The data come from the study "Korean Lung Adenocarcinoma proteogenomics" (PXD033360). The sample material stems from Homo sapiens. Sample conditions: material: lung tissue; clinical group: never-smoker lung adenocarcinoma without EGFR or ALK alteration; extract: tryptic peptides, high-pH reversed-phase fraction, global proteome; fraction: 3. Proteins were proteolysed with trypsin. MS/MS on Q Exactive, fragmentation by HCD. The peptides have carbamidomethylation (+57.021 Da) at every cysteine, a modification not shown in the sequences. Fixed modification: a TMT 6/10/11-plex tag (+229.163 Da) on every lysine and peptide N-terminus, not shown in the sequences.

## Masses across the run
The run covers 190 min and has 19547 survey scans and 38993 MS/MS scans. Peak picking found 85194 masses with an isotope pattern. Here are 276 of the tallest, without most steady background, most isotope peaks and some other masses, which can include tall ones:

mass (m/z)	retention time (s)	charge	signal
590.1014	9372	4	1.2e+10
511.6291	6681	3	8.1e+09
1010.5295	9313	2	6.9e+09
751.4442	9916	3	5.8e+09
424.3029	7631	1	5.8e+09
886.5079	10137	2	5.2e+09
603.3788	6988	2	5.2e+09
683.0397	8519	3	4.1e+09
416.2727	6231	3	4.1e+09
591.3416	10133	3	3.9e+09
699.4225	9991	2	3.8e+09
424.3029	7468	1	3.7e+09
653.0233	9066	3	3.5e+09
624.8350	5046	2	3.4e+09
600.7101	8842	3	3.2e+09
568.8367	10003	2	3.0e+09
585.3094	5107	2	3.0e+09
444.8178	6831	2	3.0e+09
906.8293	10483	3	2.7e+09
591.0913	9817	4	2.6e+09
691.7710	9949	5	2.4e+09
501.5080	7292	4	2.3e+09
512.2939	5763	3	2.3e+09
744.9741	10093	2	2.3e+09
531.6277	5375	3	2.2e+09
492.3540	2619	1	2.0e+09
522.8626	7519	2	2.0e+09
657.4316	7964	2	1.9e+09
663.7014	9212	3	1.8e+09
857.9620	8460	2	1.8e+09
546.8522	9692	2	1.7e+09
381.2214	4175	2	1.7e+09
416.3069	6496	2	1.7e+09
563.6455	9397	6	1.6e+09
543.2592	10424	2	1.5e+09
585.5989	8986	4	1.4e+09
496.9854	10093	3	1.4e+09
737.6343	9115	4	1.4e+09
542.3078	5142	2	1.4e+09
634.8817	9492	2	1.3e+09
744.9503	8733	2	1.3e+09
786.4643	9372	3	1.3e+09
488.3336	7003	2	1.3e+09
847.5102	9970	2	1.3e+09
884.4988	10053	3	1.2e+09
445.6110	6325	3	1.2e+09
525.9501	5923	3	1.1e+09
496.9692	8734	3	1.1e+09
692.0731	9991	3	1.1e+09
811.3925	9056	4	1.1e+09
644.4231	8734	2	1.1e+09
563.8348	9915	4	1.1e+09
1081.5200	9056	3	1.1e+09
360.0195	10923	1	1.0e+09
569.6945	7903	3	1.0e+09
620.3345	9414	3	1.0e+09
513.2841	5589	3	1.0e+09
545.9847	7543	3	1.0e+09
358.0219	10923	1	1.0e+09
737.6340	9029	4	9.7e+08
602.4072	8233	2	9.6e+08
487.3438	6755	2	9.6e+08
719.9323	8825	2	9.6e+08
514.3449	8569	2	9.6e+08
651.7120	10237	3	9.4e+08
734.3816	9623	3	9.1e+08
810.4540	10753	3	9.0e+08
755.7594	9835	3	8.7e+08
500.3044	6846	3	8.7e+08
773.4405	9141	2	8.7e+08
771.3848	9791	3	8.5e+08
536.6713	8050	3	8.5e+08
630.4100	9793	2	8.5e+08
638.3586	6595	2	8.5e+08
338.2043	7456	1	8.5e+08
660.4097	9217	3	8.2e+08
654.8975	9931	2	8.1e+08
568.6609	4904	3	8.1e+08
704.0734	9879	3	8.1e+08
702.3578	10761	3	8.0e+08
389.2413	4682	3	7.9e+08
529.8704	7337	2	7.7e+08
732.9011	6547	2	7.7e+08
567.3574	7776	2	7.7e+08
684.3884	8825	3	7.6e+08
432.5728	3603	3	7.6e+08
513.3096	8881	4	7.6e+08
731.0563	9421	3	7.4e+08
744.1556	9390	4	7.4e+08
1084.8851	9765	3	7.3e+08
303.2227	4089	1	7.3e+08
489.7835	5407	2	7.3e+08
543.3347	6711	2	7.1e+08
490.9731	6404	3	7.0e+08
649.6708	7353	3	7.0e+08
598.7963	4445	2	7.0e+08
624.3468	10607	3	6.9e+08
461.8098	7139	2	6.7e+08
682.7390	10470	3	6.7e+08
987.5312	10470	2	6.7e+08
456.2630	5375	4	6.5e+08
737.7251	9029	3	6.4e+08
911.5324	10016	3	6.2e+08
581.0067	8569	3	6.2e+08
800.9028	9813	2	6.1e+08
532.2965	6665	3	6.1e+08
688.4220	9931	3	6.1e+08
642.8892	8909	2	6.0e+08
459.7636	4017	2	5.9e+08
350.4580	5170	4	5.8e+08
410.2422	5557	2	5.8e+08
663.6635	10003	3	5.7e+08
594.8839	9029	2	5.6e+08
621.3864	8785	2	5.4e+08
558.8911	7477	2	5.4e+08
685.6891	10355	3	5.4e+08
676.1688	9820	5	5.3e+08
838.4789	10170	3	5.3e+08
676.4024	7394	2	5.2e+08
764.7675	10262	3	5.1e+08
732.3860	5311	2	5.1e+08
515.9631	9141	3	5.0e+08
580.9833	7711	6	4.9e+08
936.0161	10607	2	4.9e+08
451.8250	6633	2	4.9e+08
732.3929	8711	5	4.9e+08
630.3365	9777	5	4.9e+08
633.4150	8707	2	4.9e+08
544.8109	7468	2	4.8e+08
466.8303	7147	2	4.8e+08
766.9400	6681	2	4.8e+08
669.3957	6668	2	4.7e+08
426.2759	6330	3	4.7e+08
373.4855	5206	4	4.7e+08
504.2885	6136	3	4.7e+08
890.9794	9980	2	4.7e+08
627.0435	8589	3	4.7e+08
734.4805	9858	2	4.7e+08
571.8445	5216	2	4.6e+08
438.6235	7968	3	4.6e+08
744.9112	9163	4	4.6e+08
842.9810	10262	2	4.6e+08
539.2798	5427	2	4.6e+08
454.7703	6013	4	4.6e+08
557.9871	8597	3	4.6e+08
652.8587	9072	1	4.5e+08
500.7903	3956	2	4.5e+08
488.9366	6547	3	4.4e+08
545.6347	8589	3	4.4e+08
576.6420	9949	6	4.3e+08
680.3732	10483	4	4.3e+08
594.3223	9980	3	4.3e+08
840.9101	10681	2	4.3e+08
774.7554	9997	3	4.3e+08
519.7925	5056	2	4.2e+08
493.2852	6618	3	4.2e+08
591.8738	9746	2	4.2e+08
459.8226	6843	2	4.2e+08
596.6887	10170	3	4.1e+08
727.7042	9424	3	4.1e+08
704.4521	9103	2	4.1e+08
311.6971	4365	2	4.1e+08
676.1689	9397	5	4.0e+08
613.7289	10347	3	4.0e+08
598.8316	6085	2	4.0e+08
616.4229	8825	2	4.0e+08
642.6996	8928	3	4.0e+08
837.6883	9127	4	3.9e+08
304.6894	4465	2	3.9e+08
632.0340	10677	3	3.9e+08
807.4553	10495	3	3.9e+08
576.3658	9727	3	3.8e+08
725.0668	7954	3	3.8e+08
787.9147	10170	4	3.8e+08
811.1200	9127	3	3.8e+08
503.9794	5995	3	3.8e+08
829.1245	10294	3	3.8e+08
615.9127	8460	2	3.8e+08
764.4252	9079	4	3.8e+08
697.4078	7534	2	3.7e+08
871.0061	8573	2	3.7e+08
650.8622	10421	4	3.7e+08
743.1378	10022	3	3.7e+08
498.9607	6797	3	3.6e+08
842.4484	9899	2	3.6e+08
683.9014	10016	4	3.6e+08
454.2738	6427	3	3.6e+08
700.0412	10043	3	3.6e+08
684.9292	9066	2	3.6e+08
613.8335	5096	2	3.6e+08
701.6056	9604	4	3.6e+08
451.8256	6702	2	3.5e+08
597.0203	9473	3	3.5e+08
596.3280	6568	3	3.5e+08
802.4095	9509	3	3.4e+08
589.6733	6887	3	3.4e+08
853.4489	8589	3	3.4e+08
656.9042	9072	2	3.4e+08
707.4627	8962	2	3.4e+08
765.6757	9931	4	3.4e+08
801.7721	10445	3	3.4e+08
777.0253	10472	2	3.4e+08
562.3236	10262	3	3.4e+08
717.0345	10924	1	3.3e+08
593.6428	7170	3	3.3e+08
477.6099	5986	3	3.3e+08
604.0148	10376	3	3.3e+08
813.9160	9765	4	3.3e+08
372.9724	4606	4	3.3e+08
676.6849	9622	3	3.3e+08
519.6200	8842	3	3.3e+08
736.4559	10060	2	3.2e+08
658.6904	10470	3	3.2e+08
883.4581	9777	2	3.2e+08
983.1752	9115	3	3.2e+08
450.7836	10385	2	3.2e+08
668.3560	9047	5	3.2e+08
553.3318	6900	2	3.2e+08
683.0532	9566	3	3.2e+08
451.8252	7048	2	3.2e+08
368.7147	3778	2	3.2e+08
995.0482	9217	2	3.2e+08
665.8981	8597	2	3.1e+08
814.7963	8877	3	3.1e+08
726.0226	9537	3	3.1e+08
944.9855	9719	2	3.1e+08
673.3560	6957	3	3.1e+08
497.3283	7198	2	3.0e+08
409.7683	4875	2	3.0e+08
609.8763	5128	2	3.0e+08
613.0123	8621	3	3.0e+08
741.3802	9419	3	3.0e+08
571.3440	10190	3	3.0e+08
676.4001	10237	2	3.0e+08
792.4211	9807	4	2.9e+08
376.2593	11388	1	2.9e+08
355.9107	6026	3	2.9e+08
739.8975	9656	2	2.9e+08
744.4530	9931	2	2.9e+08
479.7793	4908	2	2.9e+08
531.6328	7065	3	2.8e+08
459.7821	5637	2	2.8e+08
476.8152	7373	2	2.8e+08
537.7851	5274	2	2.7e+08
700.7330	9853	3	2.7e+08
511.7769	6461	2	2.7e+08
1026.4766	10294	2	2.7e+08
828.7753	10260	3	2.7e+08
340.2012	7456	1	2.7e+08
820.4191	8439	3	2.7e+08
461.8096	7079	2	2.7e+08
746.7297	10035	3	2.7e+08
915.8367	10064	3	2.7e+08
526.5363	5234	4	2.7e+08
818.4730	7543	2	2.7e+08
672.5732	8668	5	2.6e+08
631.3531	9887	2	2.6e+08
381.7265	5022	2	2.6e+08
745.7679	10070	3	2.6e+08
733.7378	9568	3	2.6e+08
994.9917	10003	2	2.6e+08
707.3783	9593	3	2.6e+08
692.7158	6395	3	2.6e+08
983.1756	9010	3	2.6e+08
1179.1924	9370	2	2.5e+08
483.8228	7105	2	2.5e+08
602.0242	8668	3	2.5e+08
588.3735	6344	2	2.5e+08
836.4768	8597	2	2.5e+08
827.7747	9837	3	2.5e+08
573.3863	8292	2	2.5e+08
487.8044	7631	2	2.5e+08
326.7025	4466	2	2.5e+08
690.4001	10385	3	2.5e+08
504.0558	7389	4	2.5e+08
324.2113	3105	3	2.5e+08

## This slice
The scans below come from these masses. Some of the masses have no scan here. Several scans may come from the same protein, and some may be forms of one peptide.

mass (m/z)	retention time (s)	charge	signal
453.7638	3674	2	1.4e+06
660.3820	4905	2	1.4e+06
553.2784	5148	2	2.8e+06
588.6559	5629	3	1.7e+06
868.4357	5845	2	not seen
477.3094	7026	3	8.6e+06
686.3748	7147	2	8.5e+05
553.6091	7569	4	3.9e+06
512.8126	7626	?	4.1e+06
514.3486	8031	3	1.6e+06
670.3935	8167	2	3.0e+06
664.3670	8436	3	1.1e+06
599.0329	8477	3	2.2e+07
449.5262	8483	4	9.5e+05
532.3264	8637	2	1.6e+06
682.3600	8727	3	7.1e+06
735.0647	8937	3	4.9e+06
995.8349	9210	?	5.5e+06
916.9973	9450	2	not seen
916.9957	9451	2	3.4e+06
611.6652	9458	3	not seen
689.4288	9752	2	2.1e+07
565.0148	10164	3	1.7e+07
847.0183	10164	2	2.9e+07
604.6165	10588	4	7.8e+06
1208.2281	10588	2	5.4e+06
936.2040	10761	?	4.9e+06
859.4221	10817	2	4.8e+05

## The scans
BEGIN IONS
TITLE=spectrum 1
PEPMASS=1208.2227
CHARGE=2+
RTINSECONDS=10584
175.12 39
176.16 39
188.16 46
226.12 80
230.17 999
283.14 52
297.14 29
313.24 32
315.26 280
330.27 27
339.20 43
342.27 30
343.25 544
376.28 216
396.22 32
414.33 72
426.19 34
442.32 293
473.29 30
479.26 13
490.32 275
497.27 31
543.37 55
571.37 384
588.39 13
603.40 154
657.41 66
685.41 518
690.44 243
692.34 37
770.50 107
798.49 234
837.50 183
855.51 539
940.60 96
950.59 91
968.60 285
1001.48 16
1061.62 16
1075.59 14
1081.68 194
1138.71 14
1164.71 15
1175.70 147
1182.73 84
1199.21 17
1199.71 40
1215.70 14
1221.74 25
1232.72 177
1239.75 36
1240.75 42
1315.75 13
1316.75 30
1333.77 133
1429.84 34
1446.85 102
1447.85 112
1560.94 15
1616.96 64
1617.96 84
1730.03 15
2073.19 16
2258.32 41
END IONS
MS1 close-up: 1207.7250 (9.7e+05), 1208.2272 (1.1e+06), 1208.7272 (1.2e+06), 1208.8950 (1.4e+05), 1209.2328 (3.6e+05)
Marked peaks: 376.28 = y1 +K | 490.32 = y2 +N | 603.40 = y3 +L | 690.44 = y4 +S | 837.50 = y5 +F | 950.59 = y6 +L | 1175.70 = y8 +PQ | 1232.72 = y9 +G | 1333.77 = y10 +T | 1446.85 = y11 +L | 1616.96 = y13 +GI | 1730.03 = y14 +L | 343.25 = b1 +I | 442.32 = b2 +V | 571.37 = b3 +E | 685.41 = b4 +N | 798.49 = b5 +L | 855.51 = b6 +G | 968.60 = b7 +I | 1081.68 = b8 +L | 1182.73 = b9 +T | 1239.75 = b10 +G | 473.29 = y2-17 | 1061.62 = y7-17 | 1215.70 = y9-17 | 1315.75 = y10-18 | 1316.75 = y10-17 | 1429.84 = y11-17 | 1164.71 = b9-18 | 1221.74 = b10-18 | 315.26 = a1 | 414.33 = a2 | 543.37 = a3 | 657.41 = a4 | 770.50 = a5 | 940.60 = a7 | 1199.21 = parent-17^2 | 226.12 = int(PQ) | 283.14 = int(GPQ) | 339.20 = int(PQL) | 396.22 = int(GPQL) | 230.17 = cleaved tag | 1199.71 = parent-17^2+i | 1240.75 = b10+i | 1447.85 = y11+i | 1617.96 = y13+i
Candidates, best first:
* IVENLGILTGPQLFSLNK at M+1 (99%)

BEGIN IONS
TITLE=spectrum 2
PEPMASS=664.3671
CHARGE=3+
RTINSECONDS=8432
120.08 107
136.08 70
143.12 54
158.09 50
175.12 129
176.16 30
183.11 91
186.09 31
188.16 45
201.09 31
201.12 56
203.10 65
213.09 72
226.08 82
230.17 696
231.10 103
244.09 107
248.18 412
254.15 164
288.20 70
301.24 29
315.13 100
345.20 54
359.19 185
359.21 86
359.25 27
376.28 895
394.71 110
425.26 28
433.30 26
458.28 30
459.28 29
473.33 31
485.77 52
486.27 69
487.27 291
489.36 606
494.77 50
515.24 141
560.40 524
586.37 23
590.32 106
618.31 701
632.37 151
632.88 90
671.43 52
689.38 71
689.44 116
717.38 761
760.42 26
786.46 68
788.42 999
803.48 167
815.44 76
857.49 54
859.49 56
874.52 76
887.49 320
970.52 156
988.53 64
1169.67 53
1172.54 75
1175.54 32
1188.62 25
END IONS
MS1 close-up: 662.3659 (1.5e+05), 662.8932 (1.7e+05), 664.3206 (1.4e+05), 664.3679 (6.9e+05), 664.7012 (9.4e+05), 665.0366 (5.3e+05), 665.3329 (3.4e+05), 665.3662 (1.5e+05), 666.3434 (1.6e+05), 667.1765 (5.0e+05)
Marked peaks: 376.28 = y1 +K | 489.36 = y2 +L | 560.40 = y3 +A | 689.44 = y4 +E | 803.48 = y5 +N | 874.52 = y6 +A | 359.21 = b1 +E | 487.27 = b2 +Q | 618.31 = b3 +M | 717.38 = b4 +V | 788.42 = b5 +A | 887.49 = b6 +V | 988.53 = b7 +T | 1188.62 = b9 +EA | 359.25 = y1-17 | 671.43 = y4-18 | 786.46 = y5-17 | 857.49 = y6-17 | 970.52 = b7-18 | 459.28 = a2 | 590.32 = a3 | 689.38 = a4 | 760.42 = a5 | 859.49 = a6 | 158.09 = int(AN-28) | 183.11 = int(VT-18) | 186.09 = int(AN) | 201.09 = int(EA) | 201.12 = int(VT) | 203.10 = int(TE-28) | 213.09 = int(TE-18) | 226.08 = int(NE-18) | 231.10 = int(TE) | 244.09 = int(NE) | 315.13 = int(EAN) | 230.17 = cleaved tag
Candidates, best first:
* EQMVAVTEANEALK (99%)

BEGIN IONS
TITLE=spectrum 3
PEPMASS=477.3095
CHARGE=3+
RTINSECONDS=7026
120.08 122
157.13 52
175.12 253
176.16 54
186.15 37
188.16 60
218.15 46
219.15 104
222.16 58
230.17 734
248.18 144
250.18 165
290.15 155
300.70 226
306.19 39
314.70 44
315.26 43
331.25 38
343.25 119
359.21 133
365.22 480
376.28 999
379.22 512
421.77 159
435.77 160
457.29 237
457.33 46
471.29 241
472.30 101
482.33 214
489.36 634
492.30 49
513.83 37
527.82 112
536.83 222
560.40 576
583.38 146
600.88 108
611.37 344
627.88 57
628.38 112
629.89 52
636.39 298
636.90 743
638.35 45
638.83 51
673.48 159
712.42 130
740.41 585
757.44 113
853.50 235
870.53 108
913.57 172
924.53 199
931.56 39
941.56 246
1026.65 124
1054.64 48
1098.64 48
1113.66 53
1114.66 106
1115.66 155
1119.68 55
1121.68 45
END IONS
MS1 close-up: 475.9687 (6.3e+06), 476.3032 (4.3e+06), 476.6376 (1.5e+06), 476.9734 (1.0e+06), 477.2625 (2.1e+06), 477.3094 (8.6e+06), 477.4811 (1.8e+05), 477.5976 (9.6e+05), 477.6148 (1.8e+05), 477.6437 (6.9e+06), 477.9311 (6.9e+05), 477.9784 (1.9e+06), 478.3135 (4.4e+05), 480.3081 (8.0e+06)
Marked peaks: 376.28 = y1 +K | 489.36 = y2 +I | 560.40 = y3 +A | 673.48 = y4 +L | 931.56 = y6 +EE | 343.25 = b1 +L | 250.18 = b2^2 +R | 314.70 = b3^2 +E | 757.44 = b4 +E | 379.22 = b4^2 | 870.53 = b5 +L | 435.77 = b5^2 | 941.56 = b6 +A | 471.29 = b6^2 | 1054.64 = b7 +I | 527.82 = b7^2 | 482.33 = b2-17 | 611.37 = b3-17 | 306.19 = b3-17^2 | 740.41 = b4-17 | 853.50 = b5-17 | 924.53 = b6-17 | 315.26 = a1 | 913.57 = a6 | 1026.65 = a7 | 230.17 = cleaved tag
Candidates, best first:
* LREELAIK (99%)

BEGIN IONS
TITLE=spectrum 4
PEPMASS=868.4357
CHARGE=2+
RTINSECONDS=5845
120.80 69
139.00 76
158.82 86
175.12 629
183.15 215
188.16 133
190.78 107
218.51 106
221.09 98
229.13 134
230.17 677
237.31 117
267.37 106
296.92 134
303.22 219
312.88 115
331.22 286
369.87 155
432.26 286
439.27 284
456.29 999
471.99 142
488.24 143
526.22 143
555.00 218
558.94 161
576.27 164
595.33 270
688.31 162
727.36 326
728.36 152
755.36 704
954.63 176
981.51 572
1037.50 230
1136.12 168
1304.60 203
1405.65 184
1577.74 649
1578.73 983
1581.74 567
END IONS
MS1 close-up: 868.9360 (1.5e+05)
Marked peaks: 175.12 = y1 +R | 456.29 = y4 +PIA | 981.51 = y9 | 1304.60 = y11 +YC | 1405.65 = y12 +T | 331.22 = b1 +T | 432.26 = b2 +T | 595.33 = b3 +Y | 755.36 = b4 +C | 1037.50 = b7 +PAN | 229.13 = y2-17 | 439.27 = y4-17 | 303.22 = a1 | 727.36 = a4 | 526.22 = int(PANNE) | 230.17 = cleaved tag
Candidates, best first:
* TTYCPANNEPIAR (99%)

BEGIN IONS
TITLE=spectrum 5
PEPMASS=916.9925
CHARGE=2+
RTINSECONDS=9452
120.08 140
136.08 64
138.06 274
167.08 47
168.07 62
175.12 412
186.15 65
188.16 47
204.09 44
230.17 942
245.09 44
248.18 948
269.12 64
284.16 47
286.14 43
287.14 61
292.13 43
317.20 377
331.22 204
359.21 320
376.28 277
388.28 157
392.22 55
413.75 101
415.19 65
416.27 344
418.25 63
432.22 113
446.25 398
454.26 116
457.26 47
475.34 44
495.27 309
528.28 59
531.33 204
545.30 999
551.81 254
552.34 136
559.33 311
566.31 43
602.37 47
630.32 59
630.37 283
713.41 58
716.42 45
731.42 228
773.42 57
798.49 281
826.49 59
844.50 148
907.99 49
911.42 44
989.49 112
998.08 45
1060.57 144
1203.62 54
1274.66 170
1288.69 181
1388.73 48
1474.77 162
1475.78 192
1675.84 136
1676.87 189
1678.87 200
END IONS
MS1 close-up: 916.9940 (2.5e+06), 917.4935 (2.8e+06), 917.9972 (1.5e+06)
Marked peaks: 175.12 = y1 +R | 432.22 = y4 +GAE | 545.30 = y5 +L | 773.42 = y7 +LD | 989.49 = y9 +SE | 1203.62 = y11 +TL | 1274.66 = y12 +A | 1474.77 = y14 +SL | 359.21 = b1 +E | 446.25 = b2 +S | 559.33 = b3 +L | 630.37 = b4 +A | 731.42 = b5 +T | 844.50 = b6 +L | 1060.57 = b8 +SE | 1288.69 = b10 +LD | 287.14 = y2-17 | 415.19 = y4-17 | 528.28 = y5-17 | 713.41 = b5-18 | 826.49 = b6-18 | 331.22 = a1 | 418.25 = a2 | 531.33 = a3 | 602.37 = a4 | 907.99 = parent-18^2 | 286.14 = int(DLG) | 230.17 = cleaved tag | 1475.78 = y14+i
Candidates, best first:
* ESLATLSELDLGAER (99%)

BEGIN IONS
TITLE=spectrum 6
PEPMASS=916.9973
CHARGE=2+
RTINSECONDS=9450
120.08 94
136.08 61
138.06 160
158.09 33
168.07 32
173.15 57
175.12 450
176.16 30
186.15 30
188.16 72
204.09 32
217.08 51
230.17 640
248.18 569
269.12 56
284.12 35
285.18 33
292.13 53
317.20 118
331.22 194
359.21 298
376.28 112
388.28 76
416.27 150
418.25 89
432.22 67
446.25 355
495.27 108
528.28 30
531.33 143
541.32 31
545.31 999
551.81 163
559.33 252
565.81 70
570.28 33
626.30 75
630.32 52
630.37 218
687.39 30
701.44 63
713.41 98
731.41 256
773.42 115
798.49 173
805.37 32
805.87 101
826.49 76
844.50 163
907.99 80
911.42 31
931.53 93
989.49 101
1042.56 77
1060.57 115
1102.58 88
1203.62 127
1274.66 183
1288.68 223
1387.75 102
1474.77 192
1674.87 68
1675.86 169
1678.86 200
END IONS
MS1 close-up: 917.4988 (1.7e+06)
The same precursor as scan 5 and at about the same time. Shared peaks include that scan's y1, y4, y5, y7, y9, y11, y12 and y14.
Marked peaks: 175.12 = y1 +R | 432.22 = y4 +GAE | 545.31 = y5 +L | 773.42 = y7 +LD | 989.49 = y9 +SE | 1102.58 = y10 +L | 1203.62 = y11 +T | 1274.66 = y12 +A | 1387.75 = y13 +L | 1474.77 = y14 +S | 359.21 = b1 +E | 446.25 = b2 +S | 559.33 = b3 +L | 630.37 = b4 +A | 731.41 = b5 +T | 844.50 = b6 +L | 931.53 = b7 +S | 1060.57 = b8 +E | 1288.68 = b10 +LD | 158.09 = y1-17 | 528.28 = y5-17 | 541.32 = b3-18 | 713.41 = b5-18 | 826.49 = b6-18 | 1042.56 = b8-18 | 331.22 = a1 | 418.25 = a2 | 531.33 = a3 | 907.99 = parent-18^2 | 217.08 = int(SE) | 230.17 = cleaved tag
Candidates, best first:
* ESLATLSELDLGAER (99%)

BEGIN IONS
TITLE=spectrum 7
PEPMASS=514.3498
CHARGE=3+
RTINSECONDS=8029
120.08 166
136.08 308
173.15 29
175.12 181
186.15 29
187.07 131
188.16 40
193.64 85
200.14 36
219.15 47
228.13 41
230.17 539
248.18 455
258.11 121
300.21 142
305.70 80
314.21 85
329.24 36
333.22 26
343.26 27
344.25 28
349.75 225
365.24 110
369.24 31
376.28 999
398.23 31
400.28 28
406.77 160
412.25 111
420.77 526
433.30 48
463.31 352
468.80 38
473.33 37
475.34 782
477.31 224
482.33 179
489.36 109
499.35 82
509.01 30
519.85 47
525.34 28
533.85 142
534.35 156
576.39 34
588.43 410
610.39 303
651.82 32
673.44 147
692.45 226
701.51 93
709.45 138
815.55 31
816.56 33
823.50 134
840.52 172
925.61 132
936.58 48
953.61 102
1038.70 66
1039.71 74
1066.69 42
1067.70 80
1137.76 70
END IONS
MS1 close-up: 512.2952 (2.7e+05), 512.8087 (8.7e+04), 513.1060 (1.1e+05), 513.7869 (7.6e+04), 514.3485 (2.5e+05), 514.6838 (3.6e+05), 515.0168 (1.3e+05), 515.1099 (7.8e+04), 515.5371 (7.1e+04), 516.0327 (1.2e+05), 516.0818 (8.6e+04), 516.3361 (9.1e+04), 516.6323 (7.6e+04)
Marked peaks: 376.28 = y1 +K | 475.34 = y2 +V | 588.43 = y3 +L | 701.51 = y4 +L | 815.55 = y5 +N | 193.64 = b1^2 +R | 499.35 = b2 +L | 314.21 = b3^2 +Q | 840.52 = b5 +VN | 420.77 = b5^2 | 953.61 = b6 +L | 477.31 = b6^2 | 1066.69 = b7 +L | 533.85 = b7^2 | 482.33 = b2-17 | 610.39 = b3-17 | 305.70 = b3-17^2 | 709.45 = b4-17 | 823.50 = b5-17 | 412.25 = b5-17^2 | 936.58 = b6-17 | 468.80 = b6-17^2 | 525.34 = b7-17^2 | 925.61 = a6 | 1038.70 = a7 | 200.14 = int(QV-28) | 228.13 = int(QV) | 230.17 = cleaved tag | 534.35 = b7^2+i | 816.56 = y5+i | 1039.71 = a7+i
Candidates, best first:
* RLQVNLLVK (99%)

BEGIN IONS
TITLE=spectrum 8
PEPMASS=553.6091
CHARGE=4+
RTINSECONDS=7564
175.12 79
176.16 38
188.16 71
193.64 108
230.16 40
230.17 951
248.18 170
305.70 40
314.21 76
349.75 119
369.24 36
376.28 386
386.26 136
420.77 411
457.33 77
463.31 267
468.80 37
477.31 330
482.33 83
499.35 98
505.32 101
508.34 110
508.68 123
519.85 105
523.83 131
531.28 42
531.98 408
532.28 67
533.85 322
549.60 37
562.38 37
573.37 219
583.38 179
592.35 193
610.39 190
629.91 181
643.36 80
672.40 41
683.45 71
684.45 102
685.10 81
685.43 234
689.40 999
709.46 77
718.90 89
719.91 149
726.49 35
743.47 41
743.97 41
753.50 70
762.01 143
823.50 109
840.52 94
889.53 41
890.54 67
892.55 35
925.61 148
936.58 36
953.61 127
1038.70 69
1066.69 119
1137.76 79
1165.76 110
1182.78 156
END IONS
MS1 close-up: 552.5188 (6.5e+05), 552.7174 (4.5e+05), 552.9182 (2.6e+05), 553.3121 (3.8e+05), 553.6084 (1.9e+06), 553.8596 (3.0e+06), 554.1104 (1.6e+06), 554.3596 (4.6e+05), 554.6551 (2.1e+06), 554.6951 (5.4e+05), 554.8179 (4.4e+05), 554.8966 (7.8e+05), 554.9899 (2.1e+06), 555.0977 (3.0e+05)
Relative to scan 7, this peptide measures about 670.38 Da heavier. Shared peaks include scan 7's b3^2, b5, b5^2, b6, b6^2, b7, b7^2 and y1.
Marked peaks: 376.28 = y1 +K | 505.32 = y2 +E | 592.35 = y3 +S | 689.40 = y4 +P | 523.83 = y5^2 +K | 573.37 = y6^2 +V | 629.91 = y7^2 +L | 743.47 = y9^2 +NL | 193.64 = b1^2 +R | 499.35 = b2 +L | 314.21 = b3^2 +Q | 726.49 = b4 +V | 840.52 = b5 +N | 420.77 = b5^2 | 953.61 = b6 +L | 477.31 = b6^2 | 1066.69 = b7 +L | 533.85 = b7^2 | 1165.76 = b8 +V | 583.38 = b8^2 | 762.01 = b9^2 +K | 508.34 = b9^3 | 482.33 = b2-17 | 610.39 = b3-17 | 305.70 = b3-17^2 | 709.46 = b4-17 | 823.50 = b5-17 | 936.58 = b6-17 | 468.80 = b6-17^2 | 753.50 = b9-17^2 | 925.61 = a6 | 1038.70 = a7 | 1137.76 = a8 | 457.33 = int(VK) | 230.17 = cleaved tag | 508.68 = b9^3+i | 743.97 = y9^2+i
Candidates, best first:
* RLQVNLLVKPSEK (99%)

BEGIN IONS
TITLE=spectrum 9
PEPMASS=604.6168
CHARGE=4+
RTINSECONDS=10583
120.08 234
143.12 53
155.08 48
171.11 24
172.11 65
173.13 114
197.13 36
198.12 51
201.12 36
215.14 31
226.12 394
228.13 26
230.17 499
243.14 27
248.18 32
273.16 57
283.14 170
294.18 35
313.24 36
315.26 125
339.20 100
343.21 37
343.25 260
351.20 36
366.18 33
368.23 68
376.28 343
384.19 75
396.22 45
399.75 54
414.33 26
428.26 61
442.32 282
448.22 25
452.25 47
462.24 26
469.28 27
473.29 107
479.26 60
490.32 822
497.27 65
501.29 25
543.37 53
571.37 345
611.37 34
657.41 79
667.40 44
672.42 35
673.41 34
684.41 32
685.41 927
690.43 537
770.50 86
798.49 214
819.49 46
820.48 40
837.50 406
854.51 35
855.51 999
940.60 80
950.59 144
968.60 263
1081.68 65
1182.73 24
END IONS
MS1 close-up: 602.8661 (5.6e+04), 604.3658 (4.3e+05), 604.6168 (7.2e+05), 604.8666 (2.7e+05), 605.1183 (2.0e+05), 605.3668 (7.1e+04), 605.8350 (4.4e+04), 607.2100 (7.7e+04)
Marked peaks: 376.28 = y1 +K | 490.32 = y2 +N | 690.43 = y4 +SL | 837.50 = y5 +F | 950.59 = y6 +L | 343.25 = b1 +I | 442.32 = b2 +V | 571.37 = b3 +E | 685.41 = b4 +N | 798.49 = b5 +L | 855.51 = b6 +G | 968.60 = b7 +I | 1081.68 = b8 +L | 1182.73 = b9 +T | 473.29 = y2-17 | 672.42 = y4-18 | 673.41 = y4-17 | 819.49 = y5-18 | 820.48 = y5-17 | 315.26 = a1 | 414.33 = a2 | 543.37 = a3 | 657.41 = a4 | 770.50 = a5 | 940.60 = a7 | 143.12 = int(LG-28) | 155.08 = int(GP) | 171.11 = int(LG) | 173.13 = int(SL-28) | 197.13 = int(LT-18) | 198.12 = int(PQ-28) | 201.12 = int(SL) | 215.14 = int(LT) | 226.12 = int(PQ) | 228.13 = int(NL) | 283.14 = int(GPQ) | 339.20 = int(PQL) | 384.19 = int(TGPQ) | 396.22 = int(GPQL) | 462.24 = int(FSLN) | 120.08 = Imm-F | 230.17 = cleaved tag
Candidates, best first:
* IVENLGILTGPQLFSLNK at M+1 (99%)

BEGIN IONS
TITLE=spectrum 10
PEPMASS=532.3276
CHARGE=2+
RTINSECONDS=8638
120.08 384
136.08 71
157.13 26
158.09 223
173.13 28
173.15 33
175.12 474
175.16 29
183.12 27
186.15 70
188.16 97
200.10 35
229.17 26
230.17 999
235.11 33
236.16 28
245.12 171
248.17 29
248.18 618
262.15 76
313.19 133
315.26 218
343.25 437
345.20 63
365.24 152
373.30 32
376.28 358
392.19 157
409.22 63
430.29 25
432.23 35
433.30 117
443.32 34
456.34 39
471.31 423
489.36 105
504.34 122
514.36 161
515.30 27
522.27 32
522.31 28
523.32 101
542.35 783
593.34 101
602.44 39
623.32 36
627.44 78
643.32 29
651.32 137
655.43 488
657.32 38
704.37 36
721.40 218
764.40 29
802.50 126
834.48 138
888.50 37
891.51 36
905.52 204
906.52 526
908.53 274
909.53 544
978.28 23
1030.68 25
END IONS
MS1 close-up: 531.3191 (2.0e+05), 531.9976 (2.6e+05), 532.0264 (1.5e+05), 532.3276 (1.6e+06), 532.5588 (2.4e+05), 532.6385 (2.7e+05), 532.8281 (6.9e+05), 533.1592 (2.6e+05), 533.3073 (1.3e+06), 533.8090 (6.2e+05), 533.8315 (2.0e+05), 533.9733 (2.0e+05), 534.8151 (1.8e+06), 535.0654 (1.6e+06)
Marked peaks: 175.12 = y1 +R | 262.15 = y2 +S | 409.22 = y3 +F | 522.31 = y4 +I | 593.34 = y5 +A | 721.40 = y6 +Q | 343.25 = b1 +L | 471.31 = b2 +Q | 542.35 = b3 +A | 655.43 = b4 +I | 802.50 = b5 +F | 158.09 = y1-17 | 245.12 = y2-17 | 392.19 = y3-17 | 704.37 = y6-17 | 315.26 = a1 | 443.32 = a2 | 514.36 = a3 | 627.44 = a4 | 523.32 = parent-18^2 | 200.10 = int(QA) | 235.11 = int(FS) | 313.19 = int(QAI) | 120.08 = Imm-F | 230.17 = cleaved tag
Candidates, best first:
* LQAIFSR (99%)

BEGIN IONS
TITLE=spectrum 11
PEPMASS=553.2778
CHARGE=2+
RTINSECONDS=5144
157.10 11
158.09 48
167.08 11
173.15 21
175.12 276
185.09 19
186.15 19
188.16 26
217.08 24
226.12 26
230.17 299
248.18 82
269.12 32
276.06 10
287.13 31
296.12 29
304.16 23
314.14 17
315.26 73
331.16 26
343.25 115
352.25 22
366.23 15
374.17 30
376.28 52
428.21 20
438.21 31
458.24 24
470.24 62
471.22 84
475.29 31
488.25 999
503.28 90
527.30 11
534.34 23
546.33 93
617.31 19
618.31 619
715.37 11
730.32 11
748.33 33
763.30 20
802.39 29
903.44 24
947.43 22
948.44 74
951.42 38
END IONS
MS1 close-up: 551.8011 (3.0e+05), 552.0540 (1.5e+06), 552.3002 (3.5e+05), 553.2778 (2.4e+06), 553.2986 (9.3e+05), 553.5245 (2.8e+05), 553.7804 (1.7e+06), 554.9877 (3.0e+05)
Marked peaks: 175.12 = y1 +R | 304.16 = y2 +E | 488.25 = y4 +PS | 763.30 = y6 +CD | 343.25 = b1 +L | 503.28 = b2 +C | 618.31 = b3 +D | 715.37 = b4 +P | 802.39 = b5 +S | 158.09 = y1-17 | 287.13 = y2-17 | 374.17 = y3-17 | 470.24 = y4-18 | 471.22 = y4-17 | 315.26 = a1 | 475.29 = a2 | 157.10 = int(PS-28) | 167.08 = int(PS-18) | 185.09 = int(PS) | 217.08 = int(SE) | 276.06 = int(CD) | 296.12 = int(PSE-18) | 314.14 = int(PSE) | 230.17 = cleaved tag
Candidates, best first:
* LCDPSER (99%)

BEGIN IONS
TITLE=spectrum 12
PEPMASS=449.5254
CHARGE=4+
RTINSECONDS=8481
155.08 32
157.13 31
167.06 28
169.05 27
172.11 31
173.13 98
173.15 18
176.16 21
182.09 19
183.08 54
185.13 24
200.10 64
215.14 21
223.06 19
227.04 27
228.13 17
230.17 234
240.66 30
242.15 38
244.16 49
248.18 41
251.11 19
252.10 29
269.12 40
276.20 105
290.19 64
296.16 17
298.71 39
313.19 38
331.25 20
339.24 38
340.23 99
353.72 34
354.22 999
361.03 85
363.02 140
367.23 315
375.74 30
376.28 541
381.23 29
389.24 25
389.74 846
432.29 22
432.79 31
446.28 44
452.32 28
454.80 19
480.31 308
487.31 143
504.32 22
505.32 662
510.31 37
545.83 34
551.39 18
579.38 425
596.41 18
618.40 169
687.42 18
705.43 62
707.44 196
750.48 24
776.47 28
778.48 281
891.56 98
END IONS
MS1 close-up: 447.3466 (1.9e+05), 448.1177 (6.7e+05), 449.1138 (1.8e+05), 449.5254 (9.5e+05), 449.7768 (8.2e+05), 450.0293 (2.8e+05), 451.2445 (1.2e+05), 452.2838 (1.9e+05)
Marked peaks: 376.28 = y1 +K | 505.32 = y2 +E | 618.40 = y3 +L | 705.43 = y4 +S | 776.47 = y5 +A | 367.23 = b1 +H | 480.31 = b2 +L | 240.66 = b2^2 | 579.38 = b3 +V | 290.19 = b3^2 | 707.44 = b4 +Q | 354.22 = b4^2 | 778.48 = b5 +A | 389.74 = b5^2 | 891.56 = b6 +L | 446.28 = b6^2 | 510.31 = b7^2 +Q | 545.83 = b8^2 +A | 487.31 = y2-18 | 244.16 = y2-18^2 | 687.42 = y4-18 | 381.23 = b5-17^2 | 339.24 = a1 | 452.32 = a2 | 551.39 = a3 | 750.48 = a5 | 157.13 = int(AL-28) | 172.11 = int(QA-28) | 185.13 = int(AL) | 200.10 = int(QA) | 228.13 = int(VQ) | 242.15 = int(LQ) | 313.19 = int(QAL) | 230.17 = cleaved tag
Candidates, best first:
* HLVQALQASLEK (99%)

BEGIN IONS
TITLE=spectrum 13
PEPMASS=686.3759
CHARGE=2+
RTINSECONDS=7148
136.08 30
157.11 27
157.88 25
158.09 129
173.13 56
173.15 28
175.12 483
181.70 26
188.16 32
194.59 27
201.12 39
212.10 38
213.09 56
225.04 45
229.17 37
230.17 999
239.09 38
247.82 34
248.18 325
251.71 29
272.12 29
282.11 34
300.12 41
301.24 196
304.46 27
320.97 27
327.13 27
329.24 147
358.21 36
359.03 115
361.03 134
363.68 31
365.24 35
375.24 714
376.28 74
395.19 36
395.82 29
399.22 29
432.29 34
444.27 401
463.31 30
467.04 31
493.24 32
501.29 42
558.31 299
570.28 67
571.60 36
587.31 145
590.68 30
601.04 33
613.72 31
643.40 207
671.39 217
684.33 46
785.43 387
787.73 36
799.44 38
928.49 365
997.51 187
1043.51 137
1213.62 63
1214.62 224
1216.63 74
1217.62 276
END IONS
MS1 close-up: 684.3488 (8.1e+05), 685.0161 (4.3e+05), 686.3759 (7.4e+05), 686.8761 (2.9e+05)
Marked peaks: 175.12 = y1 +R | 375.24 = y3 +SL | 587.31 = y5 +PD | 928.49 = y9 | 1043.51 = y10 +D | 329.24 = b1 +V | 444.27 = b2 +D | 501.29 = b3 +G | 558.31 = b4 +G | 671.39 = b5 +I | 785.43 = b6 +N | 997.51 = b8 +PD | 157.11 = y1-18 | 158.09 = y1-17 | 358.21 = y3-17 | 570.28 = y5-17 | 684.33 = y6-17 | 301.24 = a1 | 643.40 = a5 | 173.13 = int(SL-28) | 201.12 = int(SL) | 212.10 = int(NP) | 213.09 = int(PD) | 282.11 = int(PDS-18) | 300.12 = int(PDS) | 327.13 = int(NPD) | 230.17 = cleaved tag
Candidates, best first:
* VDGGINPDSLR (99%)

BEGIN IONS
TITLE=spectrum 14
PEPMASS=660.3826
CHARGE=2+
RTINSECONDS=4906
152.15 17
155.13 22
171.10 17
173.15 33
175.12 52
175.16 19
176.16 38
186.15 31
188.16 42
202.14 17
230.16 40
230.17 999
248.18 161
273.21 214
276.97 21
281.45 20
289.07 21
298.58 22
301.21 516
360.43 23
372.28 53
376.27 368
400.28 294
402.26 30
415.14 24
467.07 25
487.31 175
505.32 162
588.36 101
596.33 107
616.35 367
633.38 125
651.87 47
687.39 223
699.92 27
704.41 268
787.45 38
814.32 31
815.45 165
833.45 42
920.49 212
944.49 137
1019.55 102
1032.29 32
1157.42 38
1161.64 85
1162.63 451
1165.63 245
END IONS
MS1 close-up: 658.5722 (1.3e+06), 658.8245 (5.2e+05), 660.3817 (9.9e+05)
Marked peaks: 376.27 = y1 +K | 505.32 = y2 +E | 633.38 = y3 +Q | 704.41 = y4 +A | 833.45 = y5 +E | 920.49 = y6 +S | 1019.55 = y7 +V | 301.21 = b1 +A | 400.28 = b2 +V | 487.31 = b3 +S | 616.35 = b4 +E | 687.39 = b5 +A | 815.45 = b6 +Q | 944.49 = b7 +E | 273.21 = a1 | 372.28 = a2 | 588.36 = a4 | 787.45 = a6 | 651.87 = parent-17^2 | 230.17 = cleaved tag
Candidates, best first:
* AVSEAQEK (99%)

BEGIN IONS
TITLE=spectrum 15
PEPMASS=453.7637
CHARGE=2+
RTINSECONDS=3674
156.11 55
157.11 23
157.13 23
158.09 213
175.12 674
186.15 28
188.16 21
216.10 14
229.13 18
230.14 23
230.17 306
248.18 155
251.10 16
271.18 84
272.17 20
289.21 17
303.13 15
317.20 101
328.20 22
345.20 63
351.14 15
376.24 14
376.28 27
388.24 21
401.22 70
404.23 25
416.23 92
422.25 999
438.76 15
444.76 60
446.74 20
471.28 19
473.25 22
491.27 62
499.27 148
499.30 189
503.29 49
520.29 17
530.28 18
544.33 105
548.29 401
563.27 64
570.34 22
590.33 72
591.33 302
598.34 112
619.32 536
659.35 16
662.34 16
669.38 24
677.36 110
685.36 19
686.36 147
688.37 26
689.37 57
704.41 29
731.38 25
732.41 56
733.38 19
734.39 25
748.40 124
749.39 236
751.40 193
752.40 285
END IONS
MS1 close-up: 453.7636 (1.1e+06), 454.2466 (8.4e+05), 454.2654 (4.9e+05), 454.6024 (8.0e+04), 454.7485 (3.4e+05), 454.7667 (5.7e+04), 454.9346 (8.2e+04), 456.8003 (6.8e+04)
Marked peaks: 175.12 = y1 +R | 503.29 = y5 | 590.33 = y6 +S | 317.20 = b1 +S | 404.23 = b2 +S | 491.27 = b3 +S | 548.29 = b4 +G | 619.32 = b5 +A | 732.41 = b6 +L | 157.11 = y1-18 | 158.09 = y1-17 | 271.18 = y2-17 | 473.25 = b3-18 | 530.28 = b4-18 | 289.21 = a1 | 376.24 = a2 | 520.29 = a4 | 591.33 = a5 | 704.41 = a6 | 444.76 = parent-18^2 | 216.10 = int(SGA) | 303.13 = int(SSGA) | 230.17 = cleaved tag
Candidates, best first:
* SSSGALR (95%)

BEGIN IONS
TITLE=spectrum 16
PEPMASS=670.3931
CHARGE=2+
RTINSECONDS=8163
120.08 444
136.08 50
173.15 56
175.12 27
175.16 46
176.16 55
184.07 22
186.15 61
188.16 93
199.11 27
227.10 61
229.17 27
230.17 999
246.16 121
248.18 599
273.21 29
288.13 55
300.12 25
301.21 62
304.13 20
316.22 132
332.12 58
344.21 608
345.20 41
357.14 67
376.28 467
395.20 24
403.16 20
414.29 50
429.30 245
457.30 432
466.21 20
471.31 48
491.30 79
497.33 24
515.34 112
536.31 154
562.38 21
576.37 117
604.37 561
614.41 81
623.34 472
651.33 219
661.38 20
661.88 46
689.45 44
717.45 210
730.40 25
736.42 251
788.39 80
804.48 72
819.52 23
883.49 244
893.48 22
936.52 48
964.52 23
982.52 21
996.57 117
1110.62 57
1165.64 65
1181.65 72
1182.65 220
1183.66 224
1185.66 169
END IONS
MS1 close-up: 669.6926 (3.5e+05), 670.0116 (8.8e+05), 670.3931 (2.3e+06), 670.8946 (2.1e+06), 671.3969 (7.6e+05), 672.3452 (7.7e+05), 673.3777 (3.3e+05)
Marked peaks: 376.28 = y1 +K | 536.31 = y2 +C | 623.34 = y3 +S | 736.42 = y4 +I | 883.49 = y5 +F | 996.57 = y6 +L | 344.21 = b1 +N | 457.30 = b2 +L | 604.37 = b3 +F | 717.45 = b4 +I | 804.48 = b5 +S | 964.52 = b6 +C | 316.22 = a1 | 429.30 = a2 | 576.37 = a3 | 689.45 = a4 | 936.52 = a6 | 661.38 = parent-18^2 | 661.88 = parent-17^2 | 120.08 = Imm-F | 230.17 = cleaved tag
Candidates, best first:
* NLFISCK (99%)

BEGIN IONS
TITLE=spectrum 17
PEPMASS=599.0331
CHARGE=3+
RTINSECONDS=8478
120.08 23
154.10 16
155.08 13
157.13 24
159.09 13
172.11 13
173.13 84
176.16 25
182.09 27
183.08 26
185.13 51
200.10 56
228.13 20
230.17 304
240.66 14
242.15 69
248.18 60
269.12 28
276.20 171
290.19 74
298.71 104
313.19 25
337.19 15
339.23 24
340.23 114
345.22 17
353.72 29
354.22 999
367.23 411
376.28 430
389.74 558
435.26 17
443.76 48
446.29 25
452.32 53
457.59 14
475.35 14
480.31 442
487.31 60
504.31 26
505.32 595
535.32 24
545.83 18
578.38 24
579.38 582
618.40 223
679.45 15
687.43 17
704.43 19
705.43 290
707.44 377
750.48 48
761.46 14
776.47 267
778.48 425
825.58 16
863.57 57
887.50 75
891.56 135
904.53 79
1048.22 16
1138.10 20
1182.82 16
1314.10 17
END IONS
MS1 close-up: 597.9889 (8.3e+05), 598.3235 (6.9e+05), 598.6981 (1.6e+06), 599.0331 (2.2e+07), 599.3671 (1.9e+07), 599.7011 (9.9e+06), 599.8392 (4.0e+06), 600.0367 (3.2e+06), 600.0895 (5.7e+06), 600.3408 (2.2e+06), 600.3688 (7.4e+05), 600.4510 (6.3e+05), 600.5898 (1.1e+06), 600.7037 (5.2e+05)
Same neutral mass as scan 12, in a different charge state and at about the same time. Shared peaks include scan 12's b6, b6^2, b8^2, y1, y2, y3, y4 and y5.
Marked peaks: 376.28 = y1 +K | 505.32 = y2 +E | 618.40 = y3 +L | 705.43 = y4 +S | 776.47 = y5 +A | 904.53 = y6 +Q | 367.23 = b1 +H | 480.31 = b2 +L | 240.66 = b2^2 | 579.38 = b3 +V | 290.19 = b3^2 | 707.44 = b4 +Q | 354.22 = b4^2 | 778.48 = b5 +A | 389.74 = b5^2 | 891.56 = b6 +L | 446.29 = b6^2 | 545.83 = b8^2 +QA | 487.31 = y2-18 | 687.43 = y4-18 | 887.50 = y6-17 | 443.76 = y6-18^2 | 345.22 = b4-18^2 | 761.46 = b5-17 | 339.23 = a1 | 452.32 = a2 | 679.45 = a4 | 750.48 = a5 | 863.57 = a6 | 157.13 = int(AL-28) | 172.11 = int(QA-28) | 185.13 = int(AL) | 200.10 = int(QA) | 228.13 = int(VQ) | 242.15 = int(LQ) | 313.19 = int(QAL) | 230.17 = cleaved tag
Candidates, best first:
* HLVQALQASLEK (99%)

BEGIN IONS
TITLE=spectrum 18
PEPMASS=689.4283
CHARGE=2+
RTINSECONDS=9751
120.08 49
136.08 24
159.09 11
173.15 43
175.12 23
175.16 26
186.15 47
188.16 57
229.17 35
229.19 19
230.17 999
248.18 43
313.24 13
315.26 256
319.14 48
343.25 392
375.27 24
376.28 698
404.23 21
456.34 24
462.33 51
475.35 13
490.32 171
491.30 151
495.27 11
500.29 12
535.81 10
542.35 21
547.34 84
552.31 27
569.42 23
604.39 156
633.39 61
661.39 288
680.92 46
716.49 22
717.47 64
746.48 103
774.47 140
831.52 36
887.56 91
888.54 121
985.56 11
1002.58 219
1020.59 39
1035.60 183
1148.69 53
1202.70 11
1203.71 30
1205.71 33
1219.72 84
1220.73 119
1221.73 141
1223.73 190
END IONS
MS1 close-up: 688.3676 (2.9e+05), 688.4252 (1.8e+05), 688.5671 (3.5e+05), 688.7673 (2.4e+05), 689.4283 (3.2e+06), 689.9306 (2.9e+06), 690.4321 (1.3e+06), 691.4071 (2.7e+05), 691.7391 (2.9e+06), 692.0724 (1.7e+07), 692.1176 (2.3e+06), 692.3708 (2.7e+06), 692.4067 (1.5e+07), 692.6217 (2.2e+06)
Marked peaks: 376.28 = y1 +K | 491.30 = y2 +D | 604.39 = y3 +L | 717.47 = y4 +I | 831.52 = y5 +N | 888.54 = y6 +G | 1035.60 = y7 +F | 343.25 = b1 +L | 490.32 = b2 +F | 547.34 = b3 +G | 661.39 = b4 +N | 774.47 = b5 +I | 887.56 = b6 +L | 1002.58 = b7 +D | 985.56 = b7-17 | 315.26 = a1 | 462.33 = a2 | 633.39 = a4 | 746.48 = a5 | 680.92 = parent-17^2 | 319.14 = int(FGN) | 120.08 = Imm-F | 230.17 = cleaved tag
Candidates, best first:
* LFGNILDK (99%)

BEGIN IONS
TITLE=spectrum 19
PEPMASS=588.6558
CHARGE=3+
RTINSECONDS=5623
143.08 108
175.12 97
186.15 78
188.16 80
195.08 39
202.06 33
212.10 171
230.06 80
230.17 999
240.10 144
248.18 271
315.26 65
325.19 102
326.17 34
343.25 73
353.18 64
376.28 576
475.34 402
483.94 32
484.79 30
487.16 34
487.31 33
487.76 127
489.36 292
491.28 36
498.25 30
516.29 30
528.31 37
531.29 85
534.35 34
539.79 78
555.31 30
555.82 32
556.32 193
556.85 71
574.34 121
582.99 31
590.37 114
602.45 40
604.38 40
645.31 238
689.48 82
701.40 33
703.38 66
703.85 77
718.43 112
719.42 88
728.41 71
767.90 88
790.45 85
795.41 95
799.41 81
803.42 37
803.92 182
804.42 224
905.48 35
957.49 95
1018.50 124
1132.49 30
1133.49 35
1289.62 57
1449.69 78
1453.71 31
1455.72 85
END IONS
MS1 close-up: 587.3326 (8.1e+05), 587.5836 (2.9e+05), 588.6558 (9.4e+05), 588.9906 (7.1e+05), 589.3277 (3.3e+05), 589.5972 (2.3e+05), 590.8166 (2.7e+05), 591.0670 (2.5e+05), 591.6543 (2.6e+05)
Marked peaks: 376.28 = y1 +K | 475.34 = y2 +V | 590.37 = y3 +D | 719.42 = y4 +E | 790.45 = y5 +A | 905.48 = y6 +D | 531.29 = y7^2 +R | 343.25 = b1 +L | 487.31 = b3 +GS | 574.34 = b4 +S | 703.38 = b5 +E | 487.76 = b7^2 +RD | 1289.62 = b10 +AED | 645.31 = b10^2 | 701.40 = y4-18 | 957.49 = b7-17 | 315.26 = a1 | 230.17 = cleaved tag
Candidates, best first:
* LGSSERDAEDVK (99%)

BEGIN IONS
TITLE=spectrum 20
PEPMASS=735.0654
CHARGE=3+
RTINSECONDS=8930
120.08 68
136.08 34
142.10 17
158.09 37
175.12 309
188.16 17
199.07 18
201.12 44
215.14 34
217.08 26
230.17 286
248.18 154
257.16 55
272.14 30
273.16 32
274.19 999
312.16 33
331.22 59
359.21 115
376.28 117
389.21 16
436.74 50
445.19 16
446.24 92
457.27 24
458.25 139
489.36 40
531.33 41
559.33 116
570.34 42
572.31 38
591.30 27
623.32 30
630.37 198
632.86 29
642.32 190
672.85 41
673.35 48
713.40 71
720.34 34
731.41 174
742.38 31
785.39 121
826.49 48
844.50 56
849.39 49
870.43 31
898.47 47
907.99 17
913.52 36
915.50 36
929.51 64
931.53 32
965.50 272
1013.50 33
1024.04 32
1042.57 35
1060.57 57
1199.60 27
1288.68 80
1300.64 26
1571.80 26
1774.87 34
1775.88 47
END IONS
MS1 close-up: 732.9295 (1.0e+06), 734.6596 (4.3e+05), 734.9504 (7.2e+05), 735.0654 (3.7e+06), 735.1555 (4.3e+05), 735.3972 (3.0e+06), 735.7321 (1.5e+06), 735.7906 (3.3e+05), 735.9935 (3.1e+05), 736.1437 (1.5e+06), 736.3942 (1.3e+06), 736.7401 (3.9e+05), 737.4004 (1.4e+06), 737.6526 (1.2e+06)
Against scan 6, the neutral mass is about 370.19 Da heavier. Recurring here: that scan's b3, b4, b5, b6, b7, b8, b10 and y1. Moved by the same mass: that scan's y5 to 915.50 (y8 here).
Marked peaks: 175.12 = y1 +R | 274.19 = y2 +V | 389.21 = y3 +D | 273.16 = y4^2 +R | 915.50 = y8 | 458.25 = y8^2 | 572.31 = y10^2 +LD | 359.21 = b1 +E | 446.24 = b2 +S | 559.33 = b3 +L | 630.37 = b4 +A | 731.41 = b5 +T | 844.50 = b6 +L | 931.53 = b7 +S | 1060.57 = b8 +E | 1288.68 = b10 +LD | 907.99 = b15^2 | 965.50 = b16^2 +D | 158.09 = y1-17 | 257.16 = y2-17 | 785.39 = y7-17 | 898.47 = y8-17 | 1013.50 = y9-17 | 713.40 = b5-18 | 826.49 = b6-18 | 913.52 = b7-18 | 1042.57 = b8-18 | 331.22 = a1 | 531.33 = a3 | 199.07 = int(SE-18) | 201.12 = int(SL) | 215.14 = int(TL) | 217.08 = int(SE) | 272.14 = int(RD) | 445.19 = int(SELD) | 230.17 = cleaved tag
Candidates, best first:
* ESLATLSELDLGAERDVR (99%)

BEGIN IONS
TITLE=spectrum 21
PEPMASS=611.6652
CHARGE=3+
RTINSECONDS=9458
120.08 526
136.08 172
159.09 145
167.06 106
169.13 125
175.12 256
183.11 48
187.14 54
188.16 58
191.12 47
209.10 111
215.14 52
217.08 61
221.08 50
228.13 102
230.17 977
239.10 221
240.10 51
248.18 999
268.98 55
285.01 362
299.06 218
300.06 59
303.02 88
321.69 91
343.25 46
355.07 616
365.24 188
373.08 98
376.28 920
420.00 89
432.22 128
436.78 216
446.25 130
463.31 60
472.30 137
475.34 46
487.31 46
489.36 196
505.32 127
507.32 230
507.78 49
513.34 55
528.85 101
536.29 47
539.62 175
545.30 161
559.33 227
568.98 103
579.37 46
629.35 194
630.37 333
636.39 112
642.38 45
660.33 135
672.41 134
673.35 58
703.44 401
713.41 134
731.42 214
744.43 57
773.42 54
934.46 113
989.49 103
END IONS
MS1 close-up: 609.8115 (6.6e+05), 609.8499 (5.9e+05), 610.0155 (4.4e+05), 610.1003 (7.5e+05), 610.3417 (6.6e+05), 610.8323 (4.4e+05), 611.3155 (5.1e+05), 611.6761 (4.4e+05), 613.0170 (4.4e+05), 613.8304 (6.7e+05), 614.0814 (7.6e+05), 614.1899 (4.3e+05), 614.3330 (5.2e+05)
The same neutral mass as scan 5, in a different charge state and at about the same time. The peaks in common include that scan's b3, b4, b5, y1, y4, y5, y7 and y9.
Marked peaks: 175.12 = y1 +R | 432.22 = y4 +GAE | 545.30 = y5 +L | 660.33 = y6 +D | 773.42 = y7 +L | 989.49 = y9 +SE | 446.25 = b2 +ES | 559.33 = b3 +L | 630.37 = b4 +A | 731.42 = b5 +T | 713.41 = b5-18 | 230.17 = cleaved tag
Candidates, best first:
* ESLATLSELDLGAER (99%)

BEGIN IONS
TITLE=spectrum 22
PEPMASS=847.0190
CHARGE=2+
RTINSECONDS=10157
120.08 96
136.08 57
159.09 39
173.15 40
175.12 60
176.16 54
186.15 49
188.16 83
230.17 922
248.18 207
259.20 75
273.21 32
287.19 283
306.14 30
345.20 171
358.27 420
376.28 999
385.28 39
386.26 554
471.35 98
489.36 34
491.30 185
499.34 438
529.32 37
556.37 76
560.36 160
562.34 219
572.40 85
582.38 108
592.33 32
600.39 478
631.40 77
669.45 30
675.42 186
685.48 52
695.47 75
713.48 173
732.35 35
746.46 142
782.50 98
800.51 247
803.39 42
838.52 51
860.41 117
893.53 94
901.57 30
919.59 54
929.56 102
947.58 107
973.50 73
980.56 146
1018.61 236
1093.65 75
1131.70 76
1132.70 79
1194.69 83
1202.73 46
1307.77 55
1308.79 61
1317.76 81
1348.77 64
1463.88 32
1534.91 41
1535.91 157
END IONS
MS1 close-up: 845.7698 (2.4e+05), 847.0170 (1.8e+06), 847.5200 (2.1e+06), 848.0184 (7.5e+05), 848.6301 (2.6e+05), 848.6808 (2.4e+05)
Marked peaks: 376.28 = y1 +K | 491.30 = y2 +D | 562.34 = y3 +A | 675.42 = y4 +L | 746.46 = y5 +A | 893.53 = y6 +F | 980.56 = y7 +S | 1093.65 = y8 +L | 1194.69 = y9 +T | 1307.77 = y10 +L | 287.19 = b1 +G | 386.26 = b2 +V | 499.34 = b3 +L | 600.39 = b4 +T | 713.48 = b5 +L | 800.51 = b6 +S | 947.58 = b7 +F | 1018.61 = b8 +A | 1131.70 = b9 +L | 1202.73 = b10 +A | 1317.76 = b11 +D | 582.38 = b4-18 | 695.47 = b5-18 | 782.50 = b6-18 | 929.56 = b7-18 | 259.20 = a1 | 358.27 = a2 | 471.35 = a3 | 572.40 = a4 | 685.48 = a5 | 919.59 = a7 | 306.14 = int(SFA) | 120.08 = Imm-F | 230.17 = cleaved tag | 1132.70 = b9+i | 1308.79 = y10+i
Candidates, best first:
* GVLTLSFALADK (99%)

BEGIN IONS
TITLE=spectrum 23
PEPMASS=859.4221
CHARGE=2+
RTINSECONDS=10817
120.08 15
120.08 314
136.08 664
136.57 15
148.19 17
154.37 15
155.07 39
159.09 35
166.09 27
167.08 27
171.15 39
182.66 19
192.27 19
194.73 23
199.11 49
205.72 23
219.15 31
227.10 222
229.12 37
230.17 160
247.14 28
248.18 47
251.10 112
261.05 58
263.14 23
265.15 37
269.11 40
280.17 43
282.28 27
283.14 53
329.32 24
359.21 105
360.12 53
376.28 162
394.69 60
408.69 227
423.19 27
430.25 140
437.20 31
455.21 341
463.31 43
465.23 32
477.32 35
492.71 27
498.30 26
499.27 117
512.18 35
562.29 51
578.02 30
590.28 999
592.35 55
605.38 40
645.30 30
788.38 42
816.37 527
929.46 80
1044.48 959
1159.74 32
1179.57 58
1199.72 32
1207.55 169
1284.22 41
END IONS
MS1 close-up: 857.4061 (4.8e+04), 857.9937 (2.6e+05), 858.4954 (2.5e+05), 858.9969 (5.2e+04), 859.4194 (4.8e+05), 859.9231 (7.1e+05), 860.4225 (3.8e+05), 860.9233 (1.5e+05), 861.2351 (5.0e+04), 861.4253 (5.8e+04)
Marked peaks: 166.09 = y1 +F | 265.15 = y2 +V | 359.21 = b1 +E | 430.25 = b2 +A | 590.28 = b3 +C | 816.37 = b5 +PE | 929.46 = b6 +L | 1044.48 = b7 +D | 1207.55 = b8 +Y | 247.14 = y2-18 | 562.29 = a3 | 788.38 = a5 | 199.11 = int(PE-28) | 227.10 = int(PE) | 229.12 = int(LD) | 455.21 = int(PELD) | 120.08 = Imm-F | 136.08 = Imm-Y | 230.17 = cleaved tag
Candidates, best first:
* EACPELDYFVVF (99%)

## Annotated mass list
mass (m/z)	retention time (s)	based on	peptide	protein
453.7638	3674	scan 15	SSSGALR	DNMT1
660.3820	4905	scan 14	AVSEAQEK	PKN1
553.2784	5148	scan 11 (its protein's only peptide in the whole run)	LCDPSER	MTARC2 (rests on one peptide)
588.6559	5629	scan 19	LGSSERDAEDVK	PKN1
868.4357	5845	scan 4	TTYCPANNEPIAR	ALDH7A1
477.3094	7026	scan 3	LREELAIK	GOLGA3
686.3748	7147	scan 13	VDGGINPDSLR	FASN
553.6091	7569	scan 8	RLQVNLLVKPSEK	CD36
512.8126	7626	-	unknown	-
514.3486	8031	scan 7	RLQVNLLVK	CD36
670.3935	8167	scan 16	NLFISCK	TMPO
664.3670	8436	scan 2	EQMVAVTEANEALK	GOLGA3
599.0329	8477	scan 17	HLVQALQASLEK	GOLGA3
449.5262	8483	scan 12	HLVQALQASLEK	GOLGA3
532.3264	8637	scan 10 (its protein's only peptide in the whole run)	LQAIFSR	PEX6 (rests on one peptide)
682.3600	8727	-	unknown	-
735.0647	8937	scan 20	ESLATLSELDLGAERDVR	RASAL3
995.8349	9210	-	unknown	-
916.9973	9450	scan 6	ESLATLSELDLGAER	RASAL3
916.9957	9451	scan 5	ESLATLSELDLGAER	RASAL3
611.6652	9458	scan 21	ESLATLSELDLGAER	RASAL3
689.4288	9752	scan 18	LFGNILDK	DNMT1
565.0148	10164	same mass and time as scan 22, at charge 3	GVLTLSFALADK	PGM2
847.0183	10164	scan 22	GVLTLSFALADK	PGM2
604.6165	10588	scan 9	IVENLGILTGPQLFSLNK at M+1	EPS8L2
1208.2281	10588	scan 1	IVENLGILTGPQLFSLNK at M+1	EPS8L2
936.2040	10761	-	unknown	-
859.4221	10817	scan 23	EACPELDYFVVF	FASN

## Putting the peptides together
- Scans 2, 3, 12 and 17: 3 peptides of Golgin subfamily A member 3 (GOLGA3, Q08378). These scans cover residues 813-820, 944-957 and 1172-1183 of its 1498 residues.
- Scans 5, 6, 20 and 21: 2 peptides of RAS protein activator like-3 (RASAL3, Q86YV0). These scans cover residues 230-247 of its 1011 residues.
- Scans 7 and 8: 2 peptides of Platelet glycoprotein 4 (CD36, P16671). These scans cover residues 386-398 of its 472 residues.
- Scans 13 and 23: 2 peptides of Fatty acid synthase (FASN, P49327). These scans cover residues 91-101 and 2008-2019 of its 2511 residues.
- Scans 14 and 19: 2 peptides of Serine/threonine-protein kinase N1 (PKN1, Q16512). These scans cover residues 249-256 and 858-869 of its 942 residues.
- Scans 15 and 18: 2 peptides of DNA (cytosine-5)-methyltransferase 1 (DNMT1, P26358). These scans cover residues 1467-1473 and 1565-1572 of its 1616 residues.